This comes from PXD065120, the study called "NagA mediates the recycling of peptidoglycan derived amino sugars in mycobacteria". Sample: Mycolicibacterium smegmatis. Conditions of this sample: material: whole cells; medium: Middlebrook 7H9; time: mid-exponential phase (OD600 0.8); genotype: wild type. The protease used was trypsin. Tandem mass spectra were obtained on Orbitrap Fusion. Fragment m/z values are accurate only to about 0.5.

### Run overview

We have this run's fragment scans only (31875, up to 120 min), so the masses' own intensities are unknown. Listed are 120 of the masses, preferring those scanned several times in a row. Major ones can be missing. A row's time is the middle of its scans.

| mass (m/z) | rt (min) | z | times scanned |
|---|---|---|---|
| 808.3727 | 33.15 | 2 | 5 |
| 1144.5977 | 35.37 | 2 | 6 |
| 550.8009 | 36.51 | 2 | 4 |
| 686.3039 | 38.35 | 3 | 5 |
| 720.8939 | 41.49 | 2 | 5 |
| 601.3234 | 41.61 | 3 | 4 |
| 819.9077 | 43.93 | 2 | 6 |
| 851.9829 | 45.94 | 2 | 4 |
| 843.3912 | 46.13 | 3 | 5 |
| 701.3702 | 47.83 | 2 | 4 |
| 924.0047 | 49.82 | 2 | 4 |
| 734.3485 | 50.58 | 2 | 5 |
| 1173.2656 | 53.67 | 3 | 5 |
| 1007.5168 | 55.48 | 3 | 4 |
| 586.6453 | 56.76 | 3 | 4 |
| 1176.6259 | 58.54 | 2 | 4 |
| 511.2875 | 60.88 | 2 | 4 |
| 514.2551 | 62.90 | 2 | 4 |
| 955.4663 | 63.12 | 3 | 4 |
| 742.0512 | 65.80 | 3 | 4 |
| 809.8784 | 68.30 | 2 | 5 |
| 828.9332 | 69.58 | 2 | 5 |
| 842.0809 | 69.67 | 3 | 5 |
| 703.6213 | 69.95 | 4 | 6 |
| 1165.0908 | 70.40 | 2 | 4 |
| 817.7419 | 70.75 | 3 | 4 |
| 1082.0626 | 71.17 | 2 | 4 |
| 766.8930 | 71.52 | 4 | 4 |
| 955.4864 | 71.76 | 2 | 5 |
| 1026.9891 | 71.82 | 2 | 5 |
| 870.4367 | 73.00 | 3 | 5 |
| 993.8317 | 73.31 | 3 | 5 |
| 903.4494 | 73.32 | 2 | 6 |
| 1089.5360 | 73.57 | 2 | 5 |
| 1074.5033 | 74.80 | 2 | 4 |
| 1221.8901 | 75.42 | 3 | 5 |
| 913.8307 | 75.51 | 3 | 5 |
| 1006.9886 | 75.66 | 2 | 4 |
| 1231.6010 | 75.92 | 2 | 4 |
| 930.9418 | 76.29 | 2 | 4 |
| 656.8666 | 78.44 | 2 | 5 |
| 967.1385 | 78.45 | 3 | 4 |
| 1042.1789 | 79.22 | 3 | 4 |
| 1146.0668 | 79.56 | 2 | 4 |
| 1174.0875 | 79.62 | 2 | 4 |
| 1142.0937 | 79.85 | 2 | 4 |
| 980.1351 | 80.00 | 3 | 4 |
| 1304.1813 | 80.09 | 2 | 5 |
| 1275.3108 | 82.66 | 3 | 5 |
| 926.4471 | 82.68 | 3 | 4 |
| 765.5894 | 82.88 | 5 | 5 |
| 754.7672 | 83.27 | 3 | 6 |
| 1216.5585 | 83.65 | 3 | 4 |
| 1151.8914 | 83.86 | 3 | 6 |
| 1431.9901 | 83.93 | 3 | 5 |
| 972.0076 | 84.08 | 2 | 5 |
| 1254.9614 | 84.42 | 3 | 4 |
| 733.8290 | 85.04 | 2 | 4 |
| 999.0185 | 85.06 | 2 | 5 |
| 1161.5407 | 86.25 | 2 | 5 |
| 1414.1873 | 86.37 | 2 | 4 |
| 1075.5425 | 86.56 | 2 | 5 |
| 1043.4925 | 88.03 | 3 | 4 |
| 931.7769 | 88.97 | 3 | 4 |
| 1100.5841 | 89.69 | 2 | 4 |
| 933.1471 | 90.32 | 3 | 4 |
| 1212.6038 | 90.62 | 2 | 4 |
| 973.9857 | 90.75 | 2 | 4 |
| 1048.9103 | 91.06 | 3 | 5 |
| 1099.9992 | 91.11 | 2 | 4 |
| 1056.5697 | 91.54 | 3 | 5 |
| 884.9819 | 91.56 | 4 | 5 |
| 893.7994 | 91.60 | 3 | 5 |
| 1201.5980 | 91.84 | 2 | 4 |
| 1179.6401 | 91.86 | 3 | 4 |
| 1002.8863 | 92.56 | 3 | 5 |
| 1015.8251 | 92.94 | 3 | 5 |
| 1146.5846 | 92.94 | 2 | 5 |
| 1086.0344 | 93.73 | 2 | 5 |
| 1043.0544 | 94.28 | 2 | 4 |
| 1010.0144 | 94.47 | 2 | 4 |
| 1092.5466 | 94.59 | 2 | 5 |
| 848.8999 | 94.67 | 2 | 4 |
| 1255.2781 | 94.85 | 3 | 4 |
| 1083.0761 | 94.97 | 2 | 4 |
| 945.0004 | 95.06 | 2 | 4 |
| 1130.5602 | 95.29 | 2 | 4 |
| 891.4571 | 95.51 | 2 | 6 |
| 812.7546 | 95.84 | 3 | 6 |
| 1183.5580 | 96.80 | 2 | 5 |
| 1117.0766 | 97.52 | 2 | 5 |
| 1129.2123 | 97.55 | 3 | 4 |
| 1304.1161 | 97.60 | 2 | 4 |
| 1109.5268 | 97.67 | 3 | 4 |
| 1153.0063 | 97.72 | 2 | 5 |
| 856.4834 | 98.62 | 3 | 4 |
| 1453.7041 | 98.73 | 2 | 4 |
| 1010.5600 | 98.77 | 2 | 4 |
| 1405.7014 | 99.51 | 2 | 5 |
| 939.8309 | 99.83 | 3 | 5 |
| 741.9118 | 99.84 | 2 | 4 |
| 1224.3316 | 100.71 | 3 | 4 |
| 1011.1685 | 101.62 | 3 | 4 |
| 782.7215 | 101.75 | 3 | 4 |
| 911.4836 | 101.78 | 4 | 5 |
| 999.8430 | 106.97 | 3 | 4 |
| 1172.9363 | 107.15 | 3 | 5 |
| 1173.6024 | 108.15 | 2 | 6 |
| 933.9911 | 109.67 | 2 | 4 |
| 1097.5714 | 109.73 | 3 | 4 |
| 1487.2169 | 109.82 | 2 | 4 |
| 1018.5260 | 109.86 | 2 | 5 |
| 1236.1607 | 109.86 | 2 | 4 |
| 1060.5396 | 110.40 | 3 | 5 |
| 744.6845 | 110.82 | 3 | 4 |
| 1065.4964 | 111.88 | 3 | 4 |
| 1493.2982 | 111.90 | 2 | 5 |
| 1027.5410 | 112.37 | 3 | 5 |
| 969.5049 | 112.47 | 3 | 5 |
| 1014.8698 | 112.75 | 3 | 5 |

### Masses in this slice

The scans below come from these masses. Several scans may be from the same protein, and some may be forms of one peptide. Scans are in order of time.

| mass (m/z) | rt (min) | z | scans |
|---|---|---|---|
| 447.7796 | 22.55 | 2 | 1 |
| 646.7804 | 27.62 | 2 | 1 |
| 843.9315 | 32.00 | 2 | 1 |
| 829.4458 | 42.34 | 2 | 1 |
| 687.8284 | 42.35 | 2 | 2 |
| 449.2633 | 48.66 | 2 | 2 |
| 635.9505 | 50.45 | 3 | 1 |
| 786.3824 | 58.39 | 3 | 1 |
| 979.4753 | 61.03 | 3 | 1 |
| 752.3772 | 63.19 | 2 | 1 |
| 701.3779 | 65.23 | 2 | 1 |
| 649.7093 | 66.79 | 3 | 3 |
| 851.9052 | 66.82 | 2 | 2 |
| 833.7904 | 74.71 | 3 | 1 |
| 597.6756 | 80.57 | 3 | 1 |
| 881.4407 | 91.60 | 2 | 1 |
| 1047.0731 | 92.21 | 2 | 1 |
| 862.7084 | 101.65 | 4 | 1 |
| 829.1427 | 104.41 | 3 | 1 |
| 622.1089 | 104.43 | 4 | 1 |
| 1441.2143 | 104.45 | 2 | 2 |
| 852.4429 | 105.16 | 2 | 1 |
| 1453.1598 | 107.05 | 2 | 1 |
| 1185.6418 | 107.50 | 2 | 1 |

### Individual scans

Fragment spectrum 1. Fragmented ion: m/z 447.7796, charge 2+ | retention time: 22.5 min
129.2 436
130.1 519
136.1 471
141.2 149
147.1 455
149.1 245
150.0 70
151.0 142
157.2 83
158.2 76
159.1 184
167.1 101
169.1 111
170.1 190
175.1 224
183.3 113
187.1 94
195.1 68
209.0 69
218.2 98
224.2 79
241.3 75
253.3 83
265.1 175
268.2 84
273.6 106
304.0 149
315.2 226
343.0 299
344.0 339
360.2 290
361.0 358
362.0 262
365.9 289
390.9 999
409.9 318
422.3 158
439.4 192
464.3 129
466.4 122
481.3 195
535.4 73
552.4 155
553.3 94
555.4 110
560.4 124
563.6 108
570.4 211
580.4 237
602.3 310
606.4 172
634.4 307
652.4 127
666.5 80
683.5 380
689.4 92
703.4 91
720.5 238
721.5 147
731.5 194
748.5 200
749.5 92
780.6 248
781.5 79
Best match: NPIRVPAK [99%]
Protein: Cobaltochelatase, CobN subunit (cobN, A0QZ17)
Interpreted peaks: 129.2 y1-H2O+; 130.1 y1-NH3+; 147.1 y1+; 195.1 b2-NH3+; 218.2 y2+; 241.3 b4++; 315.2 y3+; 390.9 y7++; 464.3 b4-NH3+; 481.3 b4+; 552.4 a5+ or y5-H2O+; 570.4 y5+; 580.4 b5+; 666.5 y6-NH3+; 683.5 y6+; 731.5 b7-NH3+; 748.5 b7+; 749.5 b7+ iso1; 780.6 y7+; 781.5 y7+ iso1

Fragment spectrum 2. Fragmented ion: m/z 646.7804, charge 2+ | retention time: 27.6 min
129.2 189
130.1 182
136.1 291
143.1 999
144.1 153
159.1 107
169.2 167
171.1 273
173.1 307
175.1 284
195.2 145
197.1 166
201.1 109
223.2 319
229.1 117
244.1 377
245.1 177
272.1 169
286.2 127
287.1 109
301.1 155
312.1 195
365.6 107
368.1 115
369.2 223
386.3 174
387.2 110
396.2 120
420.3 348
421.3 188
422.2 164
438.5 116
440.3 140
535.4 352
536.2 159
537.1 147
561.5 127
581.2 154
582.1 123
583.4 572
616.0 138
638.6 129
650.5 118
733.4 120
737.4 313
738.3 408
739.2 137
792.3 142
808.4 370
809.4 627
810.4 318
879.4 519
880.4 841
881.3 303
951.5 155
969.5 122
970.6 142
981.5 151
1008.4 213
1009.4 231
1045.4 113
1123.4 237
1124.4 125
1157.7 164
Best match: GLDGAAASDDMNR [99%]
Protein: Cobaltochelatase, CobN subunit (cobN, A0QZ17)
Interpreted peaks: 143.1 a2+; 171.1 b2+; 175.1 y1+; 272.1 y2-NH3+; 286.2 b3+; 369.2 y6++; 386.3 a5+; 396.2 b5-H2O+; 420.3 y3+; 440.3 y8++; 535.4 y4+; 536.2 y4+ iso1; 650.5 y5+; 737.4 y6+; 808.4 y7+; 879.4 y8+

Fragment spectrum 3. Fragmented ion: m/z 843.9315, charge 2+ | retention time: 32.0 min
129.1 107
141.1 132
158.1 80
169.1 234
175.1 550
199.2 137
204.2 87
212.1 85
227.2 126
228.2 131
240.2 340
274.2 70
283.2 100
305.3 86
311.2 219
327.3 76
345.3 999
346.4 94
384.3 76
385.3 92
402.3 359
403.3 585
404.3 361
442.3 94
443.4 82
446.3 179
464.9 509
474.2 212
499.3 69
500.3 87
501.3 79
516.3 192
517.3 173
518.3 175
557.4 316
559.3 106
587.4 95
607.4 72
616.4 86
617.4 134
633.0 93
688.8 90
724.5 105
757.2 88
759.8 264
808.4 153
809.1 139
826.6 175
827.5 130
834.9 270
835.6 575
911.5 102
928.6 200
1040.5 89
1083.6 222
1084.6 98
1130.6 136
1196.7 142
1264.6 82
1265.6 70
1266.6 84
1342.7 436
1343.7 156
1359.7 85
Best match: APAAYIGDNTRPDAVR [99%]
Protein: Cobaltochelatase, CobN subunit (cobN, A0QZ17)
Interpreted peaks: 141.1 a2+; 158.1 y1-NH3+; 169.1 b2+; 175.1 y1+; 212.1 a3+; 240.2 b3+; 274.2 y2+; 283.2 a4+; 311.2 b4+; 327.3 y3-H2O+; 345.3 y3+; 442.3 y4-H2O+; 446.3 a5+; 464.9 y8++; 474.2 b5+; 557.4 y5+; 559.3 a6+; 587.4 b6+; 607.4 y11++; 616.4 a7+; 688.8 y12++; 724.5 y13++; 808.4 y15++; 834.9 parent-H2O++; 911.5 y8-NH3+; 928.6 y8+; 1130.6 b11+; 1342.7 b13+; 1343.7 b13+ iso1; 1359.7 y12-NH3+

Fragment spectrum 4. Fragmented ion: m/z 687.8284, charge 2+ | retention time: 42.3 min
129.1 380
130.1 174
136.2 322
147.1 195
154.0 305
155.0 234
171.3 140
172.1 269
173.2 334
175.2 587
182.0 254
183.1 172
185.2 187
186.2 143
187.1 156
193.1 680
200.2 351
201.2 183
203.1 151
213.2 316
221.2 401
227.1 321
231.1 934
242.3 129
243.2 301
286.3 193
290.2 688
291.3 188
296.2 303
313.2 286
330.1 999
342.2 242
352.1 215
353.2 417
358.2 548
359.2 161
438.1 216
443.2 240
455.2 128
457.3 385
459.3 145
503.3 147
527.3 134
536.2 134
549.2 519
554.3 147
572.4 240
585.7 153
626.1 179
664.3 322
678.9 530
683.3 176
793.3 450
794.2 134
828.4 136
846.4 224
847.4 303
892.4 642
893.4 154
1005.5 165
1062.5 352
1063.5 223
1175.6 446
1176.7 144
Best match: QALGLVEDGSDDR [99%]
Protein: Cobaltochelatase, CobN subunit (cobN, A0QZ17)
Interpreted peaks: 172.1 a2+; 175.2 y1+; 182.0 b2-H2O+; 200.2 b2+; 290.2 y2+; 296.2 b3-NH3+; 313.2 b3+; 342.2 a4+; 353.2 b4-NH3+; 503.3 y9++; 549.2 y5+; 664.3 y6+; 678.9 parent-H2O++; 793.3 y7+; 794.2 y7+ iso1; 892.4 y8+; 893.4 y8+ iso1; 1005.5 y9+; 1062.5 y10+; 1063.5 y10+ iso1; 1175.6 y11+; 1176.7 y11+ iso1

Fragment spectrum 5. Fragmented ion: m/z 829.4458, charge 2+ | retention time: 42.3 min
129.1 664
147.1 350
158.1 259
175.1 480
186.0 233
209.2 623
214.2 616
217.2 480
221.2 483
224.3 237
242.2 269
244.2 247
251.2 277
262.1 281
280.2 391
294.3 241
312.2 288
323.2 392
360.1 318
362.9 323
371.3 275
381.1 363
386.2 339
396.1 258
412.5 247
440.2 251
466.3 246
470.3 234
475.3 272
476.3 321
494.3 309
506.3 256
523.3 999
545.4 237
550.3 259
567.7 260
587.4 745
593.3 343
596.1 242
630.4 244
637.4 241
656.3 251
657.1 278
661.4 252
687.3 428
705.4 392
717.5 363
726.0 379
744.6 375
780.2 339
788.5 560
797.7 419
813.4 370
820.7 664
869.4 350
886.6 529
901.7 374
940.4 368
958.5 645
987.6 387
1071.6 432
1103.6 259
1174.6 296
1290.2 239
Best match: AHATLVDHLIPPM[Oxidation]AR [99%]
Protein: Cobaltochelatase, CobN subunit (cobN, A0QZ17)
Interpreted peaks: 158.1 y1-NH3+; 175.1 y1+; 209.2 b2+; 262.1 b3-H2O+; 280.2 b3+; 381.1 b4+; 466.3 a5+; 494.3 b5+; 587.4 y5+; 593.3 b6+; 630.4 y11-H2O++; 813.4 y7+; 820.7 parent-H2O++; 958.5 b9+; 1071.6 b10+

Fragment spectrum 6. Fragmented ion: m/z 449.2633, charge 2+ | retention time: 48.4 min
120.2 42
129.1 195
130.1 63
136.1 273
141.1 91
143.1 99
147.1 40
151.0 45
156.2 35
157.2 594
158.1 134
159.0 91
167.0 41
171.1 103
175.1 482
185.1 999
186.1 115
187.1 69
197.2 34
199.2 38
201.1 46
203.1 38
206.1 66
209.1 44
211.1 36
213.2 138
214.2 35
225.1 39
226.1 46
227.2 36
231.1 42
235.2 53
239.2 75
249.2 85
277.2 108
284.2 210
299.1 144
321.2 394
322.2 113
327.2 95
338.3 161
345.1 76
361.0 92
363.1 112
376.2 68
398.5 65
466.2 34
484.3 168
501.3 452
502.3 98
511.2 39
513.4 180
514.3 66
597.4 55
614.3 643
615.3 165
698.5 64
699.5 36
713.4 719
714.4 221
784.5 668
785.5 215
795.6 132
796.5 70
Best match: IAVLYYR [99%]
Protein: Cobaltochelatase, CobN subunit (cobN, A0QZ17)
Interpreted peaks: 136.1 Imm-Y; 157.2 a2+; 175.1 y1+; 185.1 b2+; 284.2 b3+; 321.2 y2-NH3+; 338.3 y2+; 484.3 y3-NH3+; 501.3 y3+; 502.3 y3+ iso1; 597.4 y4-NH3+; 614.3 y4+; 615.3 y4+ iso1; 713.4 y5+; 714.4 y5+ iso1; 784.5 y6+; 785.5 y6+ iso1

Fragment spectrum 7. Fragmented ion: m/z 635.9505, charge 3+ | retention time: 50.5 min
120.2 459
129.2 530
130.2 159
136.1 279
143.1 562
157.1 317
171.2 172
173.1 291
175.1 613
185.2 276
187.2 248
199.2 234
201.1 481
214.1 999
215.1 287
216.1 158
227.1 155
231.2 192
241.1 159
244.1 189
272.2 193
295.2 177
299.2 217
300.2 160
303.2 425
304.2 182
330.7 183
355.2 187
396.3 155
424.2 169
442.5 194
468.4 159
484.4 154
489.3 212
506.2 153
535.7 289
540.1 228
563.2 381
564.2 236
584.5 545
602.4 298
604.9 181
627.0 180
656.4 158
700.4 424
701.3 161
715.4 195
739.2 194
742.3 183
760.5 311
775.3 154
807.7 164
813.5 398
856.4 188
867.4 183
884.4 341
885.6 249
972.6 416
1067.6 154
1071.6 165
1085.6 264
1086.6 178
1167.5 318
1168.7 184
Best match: FM[Oxidation]NESNPWALHGMAER [99%]
Protein: Cobaltochelatase, CobN subunit (cobN, A0QZ17)
Interpreted peaks: 120.2 Imm-F; 157.1 y1-H2O+; 175.1 y1+; 295.2 b2+; 506.2 y4+; 535.7 y9++; 563.2 y5+; 584.5 y10++; 700.4 y6+; 701.3 y6+ iso1; 739.2 b6+; 813.5 y7+; 867.4 y8-NH3+; 884.4 y8+; 885.6 y8+ iso1; 1167.5 y10+

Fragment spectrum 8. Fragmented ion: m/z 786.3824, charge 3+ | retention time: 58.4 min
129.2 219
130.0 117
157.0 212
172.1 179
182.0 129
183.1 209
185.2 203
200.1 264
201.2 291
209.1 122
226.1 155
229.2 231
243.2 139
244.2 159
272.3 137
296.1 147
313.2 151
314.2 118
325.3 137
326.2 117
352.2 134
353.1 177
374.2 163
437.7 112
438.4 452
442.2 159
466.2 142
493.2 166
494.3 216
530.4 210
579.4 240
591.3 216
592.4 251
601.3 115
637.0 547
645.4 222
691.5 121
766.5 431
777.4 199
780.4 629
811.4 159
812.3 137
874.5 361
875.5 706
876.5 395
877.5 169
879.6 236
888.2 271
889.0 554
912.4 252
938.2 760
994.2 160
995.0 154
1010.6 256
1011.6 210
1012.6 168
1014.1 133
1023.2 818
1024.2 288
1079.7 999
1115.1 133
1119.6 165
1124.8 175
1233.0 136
Best match: QALGLVEDGSDDRAAVDAAEAGAR [90%]
Protein: Cobaltochelatase, CobN subunit (cobN, A0QZ17)
Interpreted peaks: 157.0 y1-H2O+ or b3++; 172.1 a2+; 183.1 b2-NH3+; 200.1 b2+; 229.2 y2-NH3+; 296.1 b3-NH3+; 313.2 b3+; 352.2 b4-H2O+; 353.1 b4-NH3+; 374.2 y4+; 579.4 y12++; 637.0 y13++; 645.4 y7+; 766.5 y16++; 780.4 parent-H2O+++; 912.4 y10-H2O+; 938.2 y19++; 1023.2 y21++; 1079.7 y22++; 1115.1 y23++

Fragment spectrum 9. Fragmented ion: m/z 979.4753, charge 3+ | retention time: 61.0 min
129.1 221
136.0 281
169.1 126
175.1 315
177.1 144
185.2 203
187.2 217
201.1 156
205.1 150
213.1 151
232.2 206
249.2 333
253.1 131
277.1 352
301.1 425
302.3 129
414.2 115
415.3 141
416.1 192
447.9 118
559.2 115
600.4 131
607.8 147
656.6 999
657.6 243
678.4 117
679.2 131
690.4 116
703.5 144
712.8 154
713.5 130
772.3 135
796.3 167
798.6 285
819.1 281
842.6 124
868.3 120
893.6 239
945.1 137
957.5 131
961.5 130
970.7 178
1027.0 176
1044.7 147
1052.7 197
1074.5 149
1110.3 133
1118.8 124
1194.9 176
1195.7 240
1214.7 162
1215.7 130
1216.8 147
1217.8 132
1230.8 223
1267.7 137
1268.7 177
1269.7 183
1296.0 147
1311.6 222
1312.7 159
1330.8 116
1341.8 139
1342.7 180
Best match: GFGENPVAIYHDPDLPPSHHYLAAYR [99%]
Protein: Cobaltochelatase, CobN subunit (cobN, A0QZ17)
Interpreted peaks: 136.0 Imm-Y; 175.1 y1+; 177.1 a2+; 187.2 b2-H2O+; 205.1 b2+; 607.8 y10++; 656.6 y11++; 690.4 b13-H2O++; 772.3 b8+; 819.1 y14++; 893.6 y7+; 945.1 y16++ or b18-H2O++; 1118.8 y19++; 1214.7 y10+; 1215.7 y10+ iso1; 1216.8 y21++; 1311.6 y11+; 1312.7 y11+ iso1

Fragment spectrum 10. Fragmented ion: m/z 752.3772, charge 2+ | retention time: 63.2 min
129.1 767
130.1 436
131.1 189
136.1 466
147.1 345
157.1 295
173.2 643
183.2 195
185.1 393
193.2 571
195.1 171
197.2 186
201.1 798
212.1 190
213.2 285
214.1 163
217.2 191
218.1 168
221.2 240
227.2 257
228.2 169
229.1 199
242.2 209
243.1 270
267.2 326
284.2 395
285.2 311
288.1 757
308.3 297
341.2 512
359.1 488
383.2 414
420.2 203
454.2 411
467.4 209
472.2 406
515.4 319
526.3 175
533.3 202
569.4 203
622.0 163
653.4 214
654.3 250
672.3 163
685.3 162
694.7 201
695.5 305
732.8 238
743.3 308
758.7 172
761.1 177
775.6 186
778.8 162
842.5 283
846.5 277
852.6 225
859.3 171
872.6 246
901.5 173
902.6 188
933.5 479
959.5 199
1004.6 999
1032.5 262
Best match: LAGTEC[Carbamidomethyl]EIDQVLR [99%]
Protein: Cobaltochelatase, CobN subunit (cobN, A0QZ17)
Interpreted peaks: 157.1 a2+; 185.1 b2+; 242.2 b3+; 288.1 y2+; 454.2 b5-H2O+; 472.2 b5+; 515.4 y4+; 872.6 y7+; 1032.5 y8+

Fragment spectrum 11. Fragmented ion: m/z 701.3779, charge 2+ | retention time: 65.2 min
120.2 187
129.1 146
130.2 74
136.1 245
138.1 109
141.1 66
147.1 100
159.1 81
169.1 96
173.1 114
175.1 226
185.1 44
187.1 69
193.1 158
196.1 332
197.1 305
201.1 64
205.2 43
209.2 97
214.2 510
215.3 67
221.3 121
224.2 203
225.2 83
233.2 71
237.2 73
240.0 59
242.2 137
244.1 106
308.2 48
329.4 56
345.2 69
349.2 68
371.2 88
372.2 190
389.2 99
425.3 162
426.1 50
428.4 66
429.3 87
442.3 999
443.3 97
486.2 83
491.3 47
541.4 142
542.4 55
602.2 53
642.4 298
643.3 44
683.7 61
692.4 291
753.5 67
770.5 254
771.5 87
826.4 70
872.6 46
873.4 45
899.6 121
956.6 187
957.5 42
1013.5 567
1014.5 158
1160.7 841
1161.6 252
Best match: QLFGGEQTVPGLR [99%]
Protein: Cobaltochelatase, CobN subunit (cobN, A0QZ17)
Interpreted peaks: 120.2 Imm-F; 175.1 y1+; 214.2 a2+; 224.2 b2-H2O+; 242.2 b2+; 345.2 y3+; 371.2 b3-H2O+; 372.2 b3-NH3+; 389.2 b3+; 425.3 y4-NH3+; 426.1 y4-NH3+ iso1; 428.4 b4-H2O+; 429.3 b4-NH3+; 442.3 y4+; 443.3 y4+ iso1; 486.2 b5-NH3+; 541.4 y5+; 542.4 y5+ iso1; 642.4 y6+; 643.3 y6+ iso1; 692.4 parent-H2O++; 753.5 y7-NH3+; 770.5 y7+; 771.5 y7+ iso1; 899.6 y8+; 956.6 y9+; 957.5 y9+ iso1; 1013.5 y10+; 1014.5 y10+ iso1; 1160.7 y11+; 1161.6 y11+ iso1

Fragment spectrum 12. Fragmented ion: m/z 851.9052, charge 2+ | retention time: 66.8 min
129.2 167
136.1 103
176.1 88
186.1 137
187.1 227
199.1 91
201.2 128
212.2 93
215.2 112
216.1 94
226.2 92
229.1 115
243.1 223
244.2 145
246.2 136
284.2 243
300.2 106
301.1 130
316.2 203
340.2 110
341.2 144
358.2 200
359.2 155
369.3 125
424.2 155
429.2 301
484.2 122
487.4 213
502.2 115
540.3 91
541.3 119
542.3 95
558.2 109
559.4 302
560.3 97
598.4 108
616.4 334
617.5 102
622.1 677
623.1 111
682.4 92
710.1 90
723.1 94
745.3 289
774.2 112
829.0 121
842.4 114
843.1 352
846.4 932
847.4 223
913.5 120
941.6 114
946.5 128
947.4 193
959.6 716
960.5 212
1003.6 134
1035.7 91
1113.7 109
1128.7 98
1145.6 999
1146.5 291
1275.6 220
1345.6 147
Best match: GGQDAEWLTEEQLAR [99%]
Protein: Cobaltochelatase, CobN subunit (cobN, A0QZ17)
Interpreted peaks: 215.2 a3+; 226.2 b3-NH3+; 243.1 b3+; 246.2 y2+; 340.2 b4-H2O+; 341.2 y3-H2O+ or b4-NH3+; 358.2 b4+; 359.2 y3+; 429.2 b5+; 487.4 y4+; 540.3 b6-H2O+; 541.3 b6-NH3+; 558.2 b6+; 616.4 y5+; 617.5 y5+ iso1; 745.3 y6+; 843.1 parent-H2O++; 846.4 y7+; 847.4 y7+ iso1; 941.6 y8-H2O+; 959.6 y8+; 960.5 y8+ iso1; 1145.6 y9+; 1146.5 y9+ iso1; 1345.6 y11+

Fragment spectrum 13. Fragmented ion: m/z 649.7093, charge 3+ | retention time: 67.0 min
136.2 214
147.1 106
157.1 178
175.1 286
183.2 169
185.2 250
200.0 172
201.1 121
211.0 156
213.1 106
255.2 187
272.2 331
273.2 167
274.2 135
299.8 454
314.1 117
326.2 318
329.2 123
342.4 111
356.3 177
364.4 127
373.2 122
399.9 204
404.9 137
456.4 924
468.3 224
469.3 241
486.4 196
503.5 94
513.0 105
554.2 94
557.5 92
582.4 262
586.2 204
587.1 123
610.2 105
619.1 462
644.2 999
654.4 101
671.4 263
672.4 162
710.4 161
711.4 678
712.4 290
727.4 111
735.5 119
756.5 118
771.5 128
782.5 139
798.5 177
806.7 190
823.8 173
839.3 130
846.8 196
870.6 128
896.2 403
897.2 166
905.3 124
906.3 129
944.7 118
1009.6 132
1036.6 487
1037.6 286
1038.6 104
Best match: RVVNLEPIDLAELGRPR [99%]
Protein: Cobaltochelatase, CobN subunit (cobN, A0QZ17)
Interpreted peaks: 157.1 y1-H2O+; 175.1 y1+; 255.2 y2-NH3+; 272.2 y2+; 299.8 y5++; 356.3 b6++; 364.4 y6++; 399.9 y7++; 404.9 b7++; 456.4 y8++; 468.3 y4-NH3+; 469.3 b4+; 582.4 b5+; 619.1 y11++; 710.4 y6-NH3+; 711.4 b6+; 712.4 b6+ iso1; 727.4 y6+; 798.5 y7+; 846.8 y15++; 896.2 y16++; 1036.6 b9+; 1037.6 b9+ iso1

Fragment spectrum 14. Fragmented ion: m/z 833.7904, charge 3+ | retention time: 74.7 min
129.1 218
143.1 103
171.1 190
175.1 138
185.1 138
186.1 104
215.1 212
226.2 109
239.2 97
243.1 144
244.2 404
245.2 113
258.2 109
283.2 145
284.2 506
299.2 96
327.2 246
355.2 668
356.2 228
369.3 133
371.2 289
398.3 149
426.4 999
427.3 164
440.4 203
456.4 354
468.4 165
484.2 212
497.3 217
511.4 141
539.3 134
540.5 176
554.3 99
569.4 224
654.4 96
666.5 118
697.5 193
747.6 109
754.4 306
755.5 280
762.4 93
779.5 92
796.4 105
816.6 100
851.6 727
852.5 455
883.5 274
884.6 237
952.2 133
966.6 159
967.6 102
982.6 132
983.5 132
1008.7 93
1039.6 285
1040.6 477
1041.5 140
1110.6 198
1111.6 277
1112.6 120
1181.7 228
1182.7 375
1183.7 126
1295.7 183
Best match: LEQLLDEHANVSALDPGKLPAIR [99%]
Protein: Cobaltochelatase, CobN subunit (cobN, A0QZ17)
Interpreted peaks: 175.1 y1+; 215.1 a2+; 243.1 b2+; 371.2 b3+; 426.4 y8++; 456.4 y4+; 484.2 b4+; 540.5 y10++; 569.4 y5+; 666.5 b12-H2O++; 697.5 y6+; 754.4 y7+; 796.4 y22+++; 851.6 y8+; 852.5 y8+ iso1; 952.2 y18++; 966.6 y9+; 967.6 y9+ iso1; 1008.7 y19++

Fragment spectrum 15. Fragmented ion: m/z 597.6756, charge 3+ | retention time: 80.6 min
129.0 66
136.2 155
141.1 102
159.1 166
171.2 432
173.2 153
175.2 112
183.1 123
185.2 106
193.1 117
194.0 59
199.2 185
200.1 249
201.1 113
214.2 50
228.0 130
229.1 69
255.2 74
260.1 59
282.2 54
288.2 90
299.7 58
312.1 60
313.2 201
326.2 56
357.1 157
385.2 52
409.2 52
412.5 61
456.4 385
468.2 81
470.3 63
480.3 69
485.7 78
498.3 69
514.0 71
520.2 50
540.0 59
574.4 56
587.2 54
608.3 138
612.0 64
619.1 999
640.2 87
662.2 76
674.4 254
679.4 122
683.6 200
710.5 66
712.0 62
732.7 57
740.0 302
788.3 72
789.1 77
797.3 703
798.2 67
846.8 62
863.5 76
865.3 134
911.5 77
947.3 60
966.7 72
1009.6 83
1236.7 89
Relative to scan 13, the neutral mass is about 156.10 Da lighter. Shared peaks include that scan's y1+, y8++, y11++ and y15++. Shifted by that mass: scan 13's b4+ to 313.2 (b3+ here).
Best match: VVNLEPIDLAELGRPR [99%]
Protein: Cobaltochelatase, CobN subunit (cobN, A0QZ17)
Interpreted peaks: 171.2 a2+; 175.2 y1+; 199.2 b2+; 255.2 y2-NH3+; 313.2 b3+; 456.4 y8++; 468.2 y4-NH3+; 514.0 y9++; 619.1 y11++; 674.4 y12-H2O++; 683.6 y12++; 740.0 y13++; 797.3 y14++; 846.8 y15++; 863.5 b8-NH3+; 911.5 y8+; 1009.6 y9-NH3+; 1236.7 y11+

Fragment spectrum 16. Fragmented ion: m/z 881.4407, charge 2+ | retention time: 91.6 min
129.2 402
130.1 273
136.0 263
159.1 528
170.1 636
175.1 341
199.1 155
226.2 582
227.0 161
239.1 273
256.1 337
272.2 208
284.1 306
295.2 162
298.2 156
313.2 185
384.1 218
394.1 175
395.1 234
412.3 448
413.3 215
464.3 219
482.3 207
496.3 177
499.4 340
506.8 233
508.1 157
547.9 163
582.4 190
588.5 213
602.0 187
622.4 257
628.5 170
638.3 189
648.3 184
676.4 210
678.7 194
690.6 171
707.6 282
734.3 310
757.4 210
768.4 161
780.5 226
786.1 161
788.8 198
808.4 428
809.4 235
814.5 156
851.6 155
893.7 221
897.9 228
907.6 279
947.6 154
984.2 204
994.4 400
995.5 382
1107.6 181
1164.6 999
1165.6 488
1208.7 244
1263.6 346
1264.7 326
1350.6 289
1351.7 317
Best match: WPQSVGLSVWGTSAMR [99%]
Protein: Cobaltochelatase, CobN subunit (cobN, A0QZ17)
Interpreted peaks: 175.1 y1+; 256.1 a2+; 284.1 b2+; 384.1 a3+; 394.1 b3-H2O+; 395.1 b3-NH3+; 412.3 b3+; 464.3 y4+; 482.3 b4-NH3+; 499.4 b4+; 622.4 y6+; 638.3 b6-NH3+; 768.4 b7+; 808.4 y7+; 809.4 y7+ iso1; 907.6 y8+; 994.4 y9+; 1107.6 y10+; 1164.6 y11+; 1165.6 y11+ iso1; 1263.6 y12+; 1264.7 y12+ iso1; 1350.6 y13+

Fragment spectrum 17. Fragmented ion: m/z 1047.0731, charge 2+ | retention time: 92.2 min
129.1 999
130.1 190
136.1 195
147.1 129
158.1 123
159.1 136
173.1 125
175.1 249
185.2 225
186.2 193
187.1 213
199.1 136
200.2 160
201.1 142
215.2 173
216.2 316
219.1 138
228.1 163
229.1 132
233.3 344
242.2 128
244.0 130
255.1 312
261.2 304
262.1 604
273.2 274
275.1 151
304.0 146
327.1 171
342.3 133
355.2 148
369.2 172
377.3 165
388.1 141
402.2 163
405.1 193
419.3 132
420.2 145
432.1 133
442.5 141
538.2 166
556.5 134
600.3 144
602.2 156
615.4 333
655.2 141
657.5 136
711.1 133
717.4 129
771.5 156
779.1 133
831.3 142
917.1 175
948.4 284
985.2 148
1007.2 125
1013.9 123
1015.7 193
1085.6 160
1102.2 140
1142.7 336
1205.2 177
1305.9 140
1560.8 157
Best match: IFGSKPGTYGAGLLQLIDSR [90%]
Protein: Cobaltochelatase, CobN subunit (cobN, A0QZ17)
Interpreted peaks: 136.1 Imm-Y; 158.1 y1-NH3+; 175.1 y1+; 233.3 a2+; 261.2 b2+; 262.1 y2+; 377.3 y3+ or a4+; 405.1 b4+; 771.5 b8-NH3+; 1085.6 y10+; 1142.7 y11+; 1305.9 y12+; 1560.8 y15+

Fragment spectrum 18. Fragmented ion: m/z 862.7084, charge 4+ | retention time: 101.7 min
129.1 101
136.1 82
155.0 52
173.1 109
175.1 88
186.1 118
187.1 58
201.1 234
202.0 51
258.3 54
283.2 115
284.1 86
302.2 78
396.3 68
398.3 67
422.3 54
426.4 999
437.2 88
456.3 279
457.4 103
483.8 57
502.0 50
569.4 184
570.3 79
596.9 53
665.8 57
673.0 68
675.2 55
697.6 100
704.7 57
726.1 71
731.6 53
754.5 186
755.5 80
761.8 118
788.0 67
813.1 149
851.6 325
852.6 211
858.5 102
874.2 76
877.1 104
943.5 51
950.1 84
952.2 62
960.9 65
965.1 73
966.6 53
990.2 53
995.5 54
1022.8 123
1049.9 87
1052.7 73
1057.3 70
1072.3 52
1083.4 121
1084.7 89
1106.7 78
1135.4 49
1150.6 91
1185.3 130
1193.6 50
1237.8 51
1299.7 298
Relative to scan 14, the neutral mass is about 948.46 Da heavier. Recurring here: that scan's y4+, y5+, y6+, y7+, y8+, y8++, y9+ and y18++.
Best match: AETYGDIAKLEQLLDEHANVSALDPGKLPAIR [99%]
Protein: Cobaltochelatase, CobN subunit (cobN, A0QZ17)
Interpreted peaks: 136.1 Imm-Y; 173.1 a2+; 175.1 y1+; 201.1 b2+; 302.2 b3+; 426.4 y8++; 437.2 a4+; 456.3 y4+; 457.4 y4+ iso1; 483.8 y9++; 569.4 y5+; 570.3 y5+ iso1; 697.6 y6+; 726.1 y14++; 754.5 y7+; 755.5 y7+ iso1; 851.6 y8+; 852.6 y8+ iso1; 858.5 parent-H2O++++; 952.2 y18++; 966.6 y9+; 1049.9 y29+++; 1083.4 y30+++; 1150.6 y11+; 1185.3 b22++; 1193.6 y22++; 1237.8 y12+

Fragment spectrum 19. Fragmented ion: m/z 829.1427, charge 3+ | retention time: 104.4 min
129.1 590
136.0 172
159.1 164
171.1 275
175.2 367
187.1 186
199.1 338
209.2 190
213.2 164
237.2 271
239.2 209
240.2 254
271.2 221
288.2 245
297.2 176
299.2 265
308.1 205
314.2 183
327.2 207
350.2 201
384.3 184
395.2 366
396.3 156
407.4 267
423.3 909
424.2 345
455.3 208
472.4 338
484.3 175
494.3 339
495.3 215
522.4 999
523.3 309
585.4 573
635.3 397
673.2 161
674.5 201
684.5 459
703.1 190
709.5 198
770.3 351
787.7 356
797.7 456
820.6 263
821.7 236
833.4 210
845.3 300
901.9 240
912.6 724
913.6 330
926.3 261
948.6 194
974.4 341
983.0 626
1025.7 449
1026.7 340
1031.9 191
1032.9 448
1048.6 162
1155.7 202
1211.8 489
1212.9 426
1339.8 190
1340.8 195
Best match: DGLHVLGQKPTGAGELDLVLAILR [99%]
Protein: Cobaltochelatase, CobN subunit (cobN, A0QZ17)
Interpreted peaks: 175.2 y1+; 271.2 y2-NH3+; 288.2 y2+; 384.3 y3-NH3+; 423.3 b4+; 424.2 b4+ iso1; 455.3 y4-NH3+; 472.4 y4+; 522.4 b5+; 523.3 b5+ iso1; 585.4 y5+; 635.3 b6+; 674.5 b7-H2O+; 684.5 y6+; 787.7 b16++; 797.7 y7+; 833.4 y16++; 845.3 b17++; 901.9 b18++; 912.6 y8+; 913.6 y8+ iso1; 926.3 y18++; 948.6 b9+; 983.0 y19++; 1025.7 y9+; 1026.7 y9+ iso1; 1211.8 y11+; 1212.9 y11+ iso1; 1339.8 y13+; 1340.8 y13+ iso1

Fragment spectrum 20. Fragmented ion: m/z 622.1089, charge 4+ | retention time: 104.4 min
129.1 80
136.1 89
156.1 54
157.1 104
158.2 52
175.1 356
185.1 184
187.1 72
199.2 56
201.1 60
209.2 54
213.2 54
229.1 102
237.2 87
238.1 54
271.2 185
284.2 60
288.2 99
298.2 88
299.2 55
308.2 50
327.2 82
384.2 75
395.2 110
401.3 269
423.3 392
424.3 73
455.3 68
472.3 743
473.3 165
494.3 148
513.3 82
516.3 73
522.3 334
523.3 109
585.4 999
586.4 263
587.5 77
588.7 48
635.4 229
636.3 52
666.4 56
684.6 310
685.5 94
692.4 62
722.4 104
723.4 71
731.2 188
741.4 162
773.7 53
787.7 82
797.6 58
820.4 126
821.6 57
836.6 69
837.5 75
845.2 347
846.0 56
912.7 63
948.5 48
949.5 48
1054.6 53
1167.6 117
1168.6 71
The same neutral mass as scan 19, at another charge and at about the same time. The peaks in common include that scan's b17++, y1+, y2+, y4+, y5+, y6+, y7+ and y8+.
Best match: DGLHVLGQKPTGAGELDLVLAILR [99%]
Protein: Cobaltochelatase, CobN subunit (cobN, A0QZ17)
Interpreted peaks: 157.1 y1-H2O+; 175.1 y1+; 201.1 y3++; 271.2 y2-NH3+; 288.2 y2+; 384.2 y3-NH3+; 395.2 a4+; 401.3 y3+; 423.3 b4+; 424.3 b4+ iso1; 455.3 y4-NH3+; 472.3 y4+; 473.3 y4+ iso1; 494.3 a5+; 513.3 y9++; 522.3 b5+; 585.4 y5+; 586.4 y5+ iso1; 635.4 b6+; 636.3 b6+ iso1; 684.6 y6+; 685.5 y6+ iso1; 692.4 b7+; 722.4 b15-NH3++ or b15-H2O++; 731.2 b15++; 787.7 b16++; 797.6 y7+; 820.4 b8+; 845.2 b17++; 912.7 y8+; 948.5 b9+

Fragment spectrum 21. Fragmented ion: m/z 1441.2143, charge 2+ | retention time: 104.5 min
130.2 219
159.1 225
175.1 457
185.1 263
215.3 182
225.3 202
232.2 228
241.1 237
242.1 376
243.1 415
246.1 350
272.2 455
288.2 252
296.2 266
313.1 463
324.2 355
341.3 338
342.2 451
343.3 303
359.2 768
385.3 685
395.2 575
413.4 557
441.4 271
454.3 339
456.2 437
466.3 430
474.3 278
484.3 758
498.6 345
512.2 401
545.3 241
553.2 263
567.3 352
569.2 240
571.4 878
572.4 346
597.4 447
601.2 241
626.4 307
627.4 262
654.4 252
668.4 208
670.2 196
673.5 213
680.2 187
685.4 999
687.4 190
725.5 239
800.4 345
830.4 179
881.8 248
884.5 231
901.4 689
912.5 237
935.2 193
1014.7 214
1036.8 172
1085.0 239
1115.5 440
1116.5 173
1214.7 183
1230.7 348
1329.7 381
Best match: ELVAALQETGWDPAAVDTITDNPDIAR [99%]
Protein: Cobaltochelatase, CobN subunit (cobN, A0QZ17)
Interpreted peaks: 159.1 Imm-W; 175.1 y1+; 215.3 a2+; 225.3 b2-H2O+; 243.1 b2+; 246.1 y2+; 324.2 b3-H2O+; 341.3 y3-H2O+; 342.2 b3+; 359.2 y3+; 385.3 a4+; 395.2 b4-H2O+; 413.4 b4+; 456.2 a5+ or y4-H2O+; 466.3 b5-H2O+; 474.3 y4+; 484.3 b5+; 553.2 y5-H2O+; 571.4 y5+; 572.4 y5+ iso1; 597.4 b6+; 668.4 y6-NH3+; 685.4 y6+; 725.5 b7+; 800.4 y7+; 901.4 y8+; 1014.7 y19++ or y9+; 1115.5 y10+; 1116.5 y10+ iso1; 1230.7 y11+; 1329.7 y12+

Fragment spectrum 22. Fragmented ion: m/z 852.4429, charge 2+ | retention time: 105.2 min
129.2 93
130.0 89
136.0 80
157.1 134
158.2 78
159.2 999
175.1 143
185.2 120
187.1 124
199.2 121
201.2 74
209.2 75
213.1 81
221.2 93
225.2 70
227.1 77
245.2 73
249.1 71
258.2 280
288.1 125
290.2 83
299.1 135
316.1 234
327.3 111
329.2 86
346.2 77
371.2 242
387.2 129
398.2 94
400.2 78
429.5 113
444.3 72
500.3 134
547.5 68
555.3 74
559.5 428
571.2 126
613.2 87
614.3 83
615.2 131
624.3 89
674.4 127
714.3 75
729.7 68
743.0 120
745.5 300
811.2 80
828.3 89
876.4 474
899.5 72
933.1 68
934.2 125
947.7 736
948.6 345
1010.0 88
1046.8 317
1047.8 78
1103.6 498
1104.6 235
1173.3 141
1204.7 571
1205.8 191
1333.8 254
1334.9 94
Best match: LAWETGVAMADSLLAR [99%]
Protein: Cobaltochelatase, CobN subunit (cobN, A0QZ17)
Interpreted peaks: 157.1 a2+ or y1-H2O+; 159.2 Imm-W; 175.1 y1+; 185.2 b2+; 371.2 b3+; 500.3 b4+; 559.5 y5+; 674.4 y6+; 745.5 y7+; 828.3 b8+; 876.4 y8+; 947.7 y9+; 948.6 y9+ iso1; 1046.8 y10+; 1047.8 y10+ iso1; 1103.6 y11+; 1104.6 y11+ iso1; 1204.7 y12+; 1205.8 y12+ iso1; 1333.8 y13+; 1334.9 y13+ iso1

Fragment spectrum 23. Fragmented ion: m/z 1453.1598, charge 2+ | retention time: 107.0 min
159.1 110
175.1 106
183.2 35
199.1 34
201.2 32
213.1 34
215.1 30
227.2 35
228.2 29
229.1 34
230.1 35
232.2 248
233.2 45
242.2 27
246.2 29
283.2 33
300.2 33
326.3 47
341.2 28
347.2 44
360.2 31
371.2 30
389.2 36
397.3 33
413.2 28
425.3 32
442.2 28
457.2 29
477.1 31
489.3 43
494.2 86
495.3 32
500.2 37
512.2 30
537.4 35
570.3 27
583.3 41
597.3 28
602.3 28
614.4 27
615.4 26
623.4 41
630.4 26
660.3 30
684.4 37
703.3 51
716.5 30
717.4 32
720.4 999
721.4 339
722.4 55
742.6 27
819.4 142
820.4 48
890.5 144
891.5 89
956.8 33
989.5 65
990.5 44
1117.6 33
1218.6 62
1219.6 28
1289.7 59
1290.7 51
Best match: SDWSDNDDGLSPLDVATQVAVPEFDGR [99%]
Protein: Cobaltochelatase, CobN subunit (cobN, A0QZ17)
Interpreted peaks: 159.1 Imm-W; 175.1 y1+; 215.1 y2-NH3+; 232.2 y2+; 347.2 y3+; 371.2 b3-H2O+; 389.2 b3+; 477.1 y4-NH3+; 494.2 y4+; 495.3 y4+ iso1; 623.4 y5+; 703.3 y6-NH3+; 720.4 y6+; 721.4 y6+ iso1; 819.4 y7+; 890.5 y8+; 891.5 y8+ iso1; 989.5 y9+; 990.5 y9+ iso1; 1117.6 y10+; 1218.6 y11+; 1219.6 y11+ iso1; 1289.7 y12+; 1290.7 y12+ iso1

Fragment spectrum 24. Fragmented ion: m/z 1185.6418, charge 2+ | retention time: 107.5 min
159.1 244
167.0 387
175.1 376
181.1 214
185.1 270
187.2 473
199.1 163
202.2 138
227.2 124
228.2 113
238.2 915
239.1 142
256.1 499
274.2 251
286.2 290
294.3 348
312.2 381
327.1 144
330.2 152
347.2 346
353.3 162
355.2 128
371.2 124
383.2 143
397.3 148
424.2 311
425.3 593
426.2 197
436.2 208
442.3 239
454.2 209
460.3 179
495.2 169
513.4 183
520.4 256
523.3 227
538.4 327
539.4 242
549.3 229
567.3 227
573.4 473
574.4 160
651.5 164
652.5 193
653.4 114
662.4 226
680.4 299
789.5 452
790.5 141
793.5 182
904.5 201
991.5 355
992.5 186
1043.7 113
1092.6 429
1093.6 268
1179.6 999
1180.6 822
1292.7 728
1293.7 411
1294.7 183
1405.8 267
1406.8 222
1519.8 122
Best match: DAVPSAPTILLLSTSDTDLITAR [98%]
Protein: Cobaltochelatase, CobN subunit (cobN, A0QZ17)
Interpreted peaks: 159.1 a2+; 175.1 y1+; 187.2 b2+; 286.2 b3+; 330.2 y3-NH3+; 347.2 y3+; 355.2 a4+; 383.2 b4+; 442.3 a5+ or y4-H2O+; 460.3 y4+; 513.4 a6+; 523.3 b6-H2O+; 573.4 y5+; 574.4 y5+ iso1; 789.5 y7+; 790.5 y7+ iso1; 904.5 y8+; 991.5 y9+; 992.5 y9+ iso1; 1092.6 y10+; 1093.6 y10+ iso1; 1179.6 y11+; 1180.6 y11+ iso1; 1292.7 y12+; 1293.7 y12+ iso1; 1405.8 y13+; 1406.8 y13+ iso1

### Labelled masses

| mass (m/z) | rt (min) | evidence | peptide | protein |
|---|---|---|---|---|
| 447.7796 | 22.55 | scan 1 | NPIRVPAK | cobN |
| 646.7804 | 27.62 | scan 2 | GLDGAAASDDMNR | cobN |
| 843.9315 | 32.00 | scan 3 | APAAYIGDNTRPDAVR | cobN |
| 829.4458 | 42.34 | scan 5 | AHATLVDHLIPPM[Oxidation]AR | cobN |
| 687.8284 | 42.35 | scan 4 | QALGLVEDGSDDR | cobN |
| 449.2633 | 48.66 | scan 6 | IAVLYYR | cobN |
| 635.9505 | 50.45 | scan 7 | FM[Oxidation]NESNPWALHGMAER | cobN |
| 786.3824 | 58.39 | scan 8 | QALGLVEDGSDDRAAVDAAEAGAR | cobN |
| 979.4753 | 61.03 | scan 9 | GFGENPVAIYHDPDLPPSHHYLAAYR | cobN |
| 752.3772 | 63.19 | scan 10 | LAGTEC[Carbamidomethyl]EIDQVLR | cobN |
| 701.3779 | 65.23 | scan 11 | QLFGGEQTVPGLR | cobN |
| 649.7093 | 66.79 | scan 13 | RVVNLEPIDLAELGRPR | cobN |
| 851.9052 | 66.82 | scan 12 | GGQDAEWLTEEQLAR | cobN |
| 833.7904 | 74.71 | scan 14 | LEQLLDEHANVSALDPGKLPAIR | cobN |
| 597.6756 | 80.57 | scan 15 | VVNLEPIDLAELGRPR | cobN |
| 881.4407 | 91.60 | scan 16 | WPQSVGLSVWGTSAMR | cobN |
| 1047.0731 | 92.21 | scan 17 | IFGSKPGTYGAGLLQLIDSR | cobN |
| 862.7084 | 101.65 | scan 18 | AETYGDIAKLEQLLDEHANVSALDPGKLPAIR | cobN |
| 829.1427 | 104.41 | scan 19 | DGLHVLGQKPTGAGELDLVLAILR | cobN |
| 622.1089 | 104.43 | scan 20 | DGLHVLGQKPTGAGELDLVLAILR | cobN |
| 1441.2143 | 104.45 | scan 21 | ELVAALQETGWDPAAVDTITDNPDIAR | cobN |
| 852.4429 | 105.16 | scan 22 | LAWETGVAMADSLLAR | cobN |
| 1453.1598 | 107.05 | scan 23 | SDWSDNDDGLSPLDVATQVAVPEFDGR | cobN |
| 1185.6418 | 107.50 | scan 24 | DAVPSAPTILLLSTSDTDLITAR | cobN |

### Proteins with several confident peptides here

- Scans 1, 2, 3, 4, 5, 6, 7, 8, 9, 10, 11, 12, 13, 14, 15, 16, 17, 18, 19, 20, 21, 22, 23 and 24: 23 peptides of Cobaltochelatase, CobN subunit (cobN, A0QZ17). These scans cover residues 6-28, 169-175, 272-298, 412-434, 493-518, 586-632, 680-703, 706-769, 782-794, 835-850, 858-873, 898-914, 976-995, 1018-1030, 1073-1088 and 1162-1177 of its 1211 residues.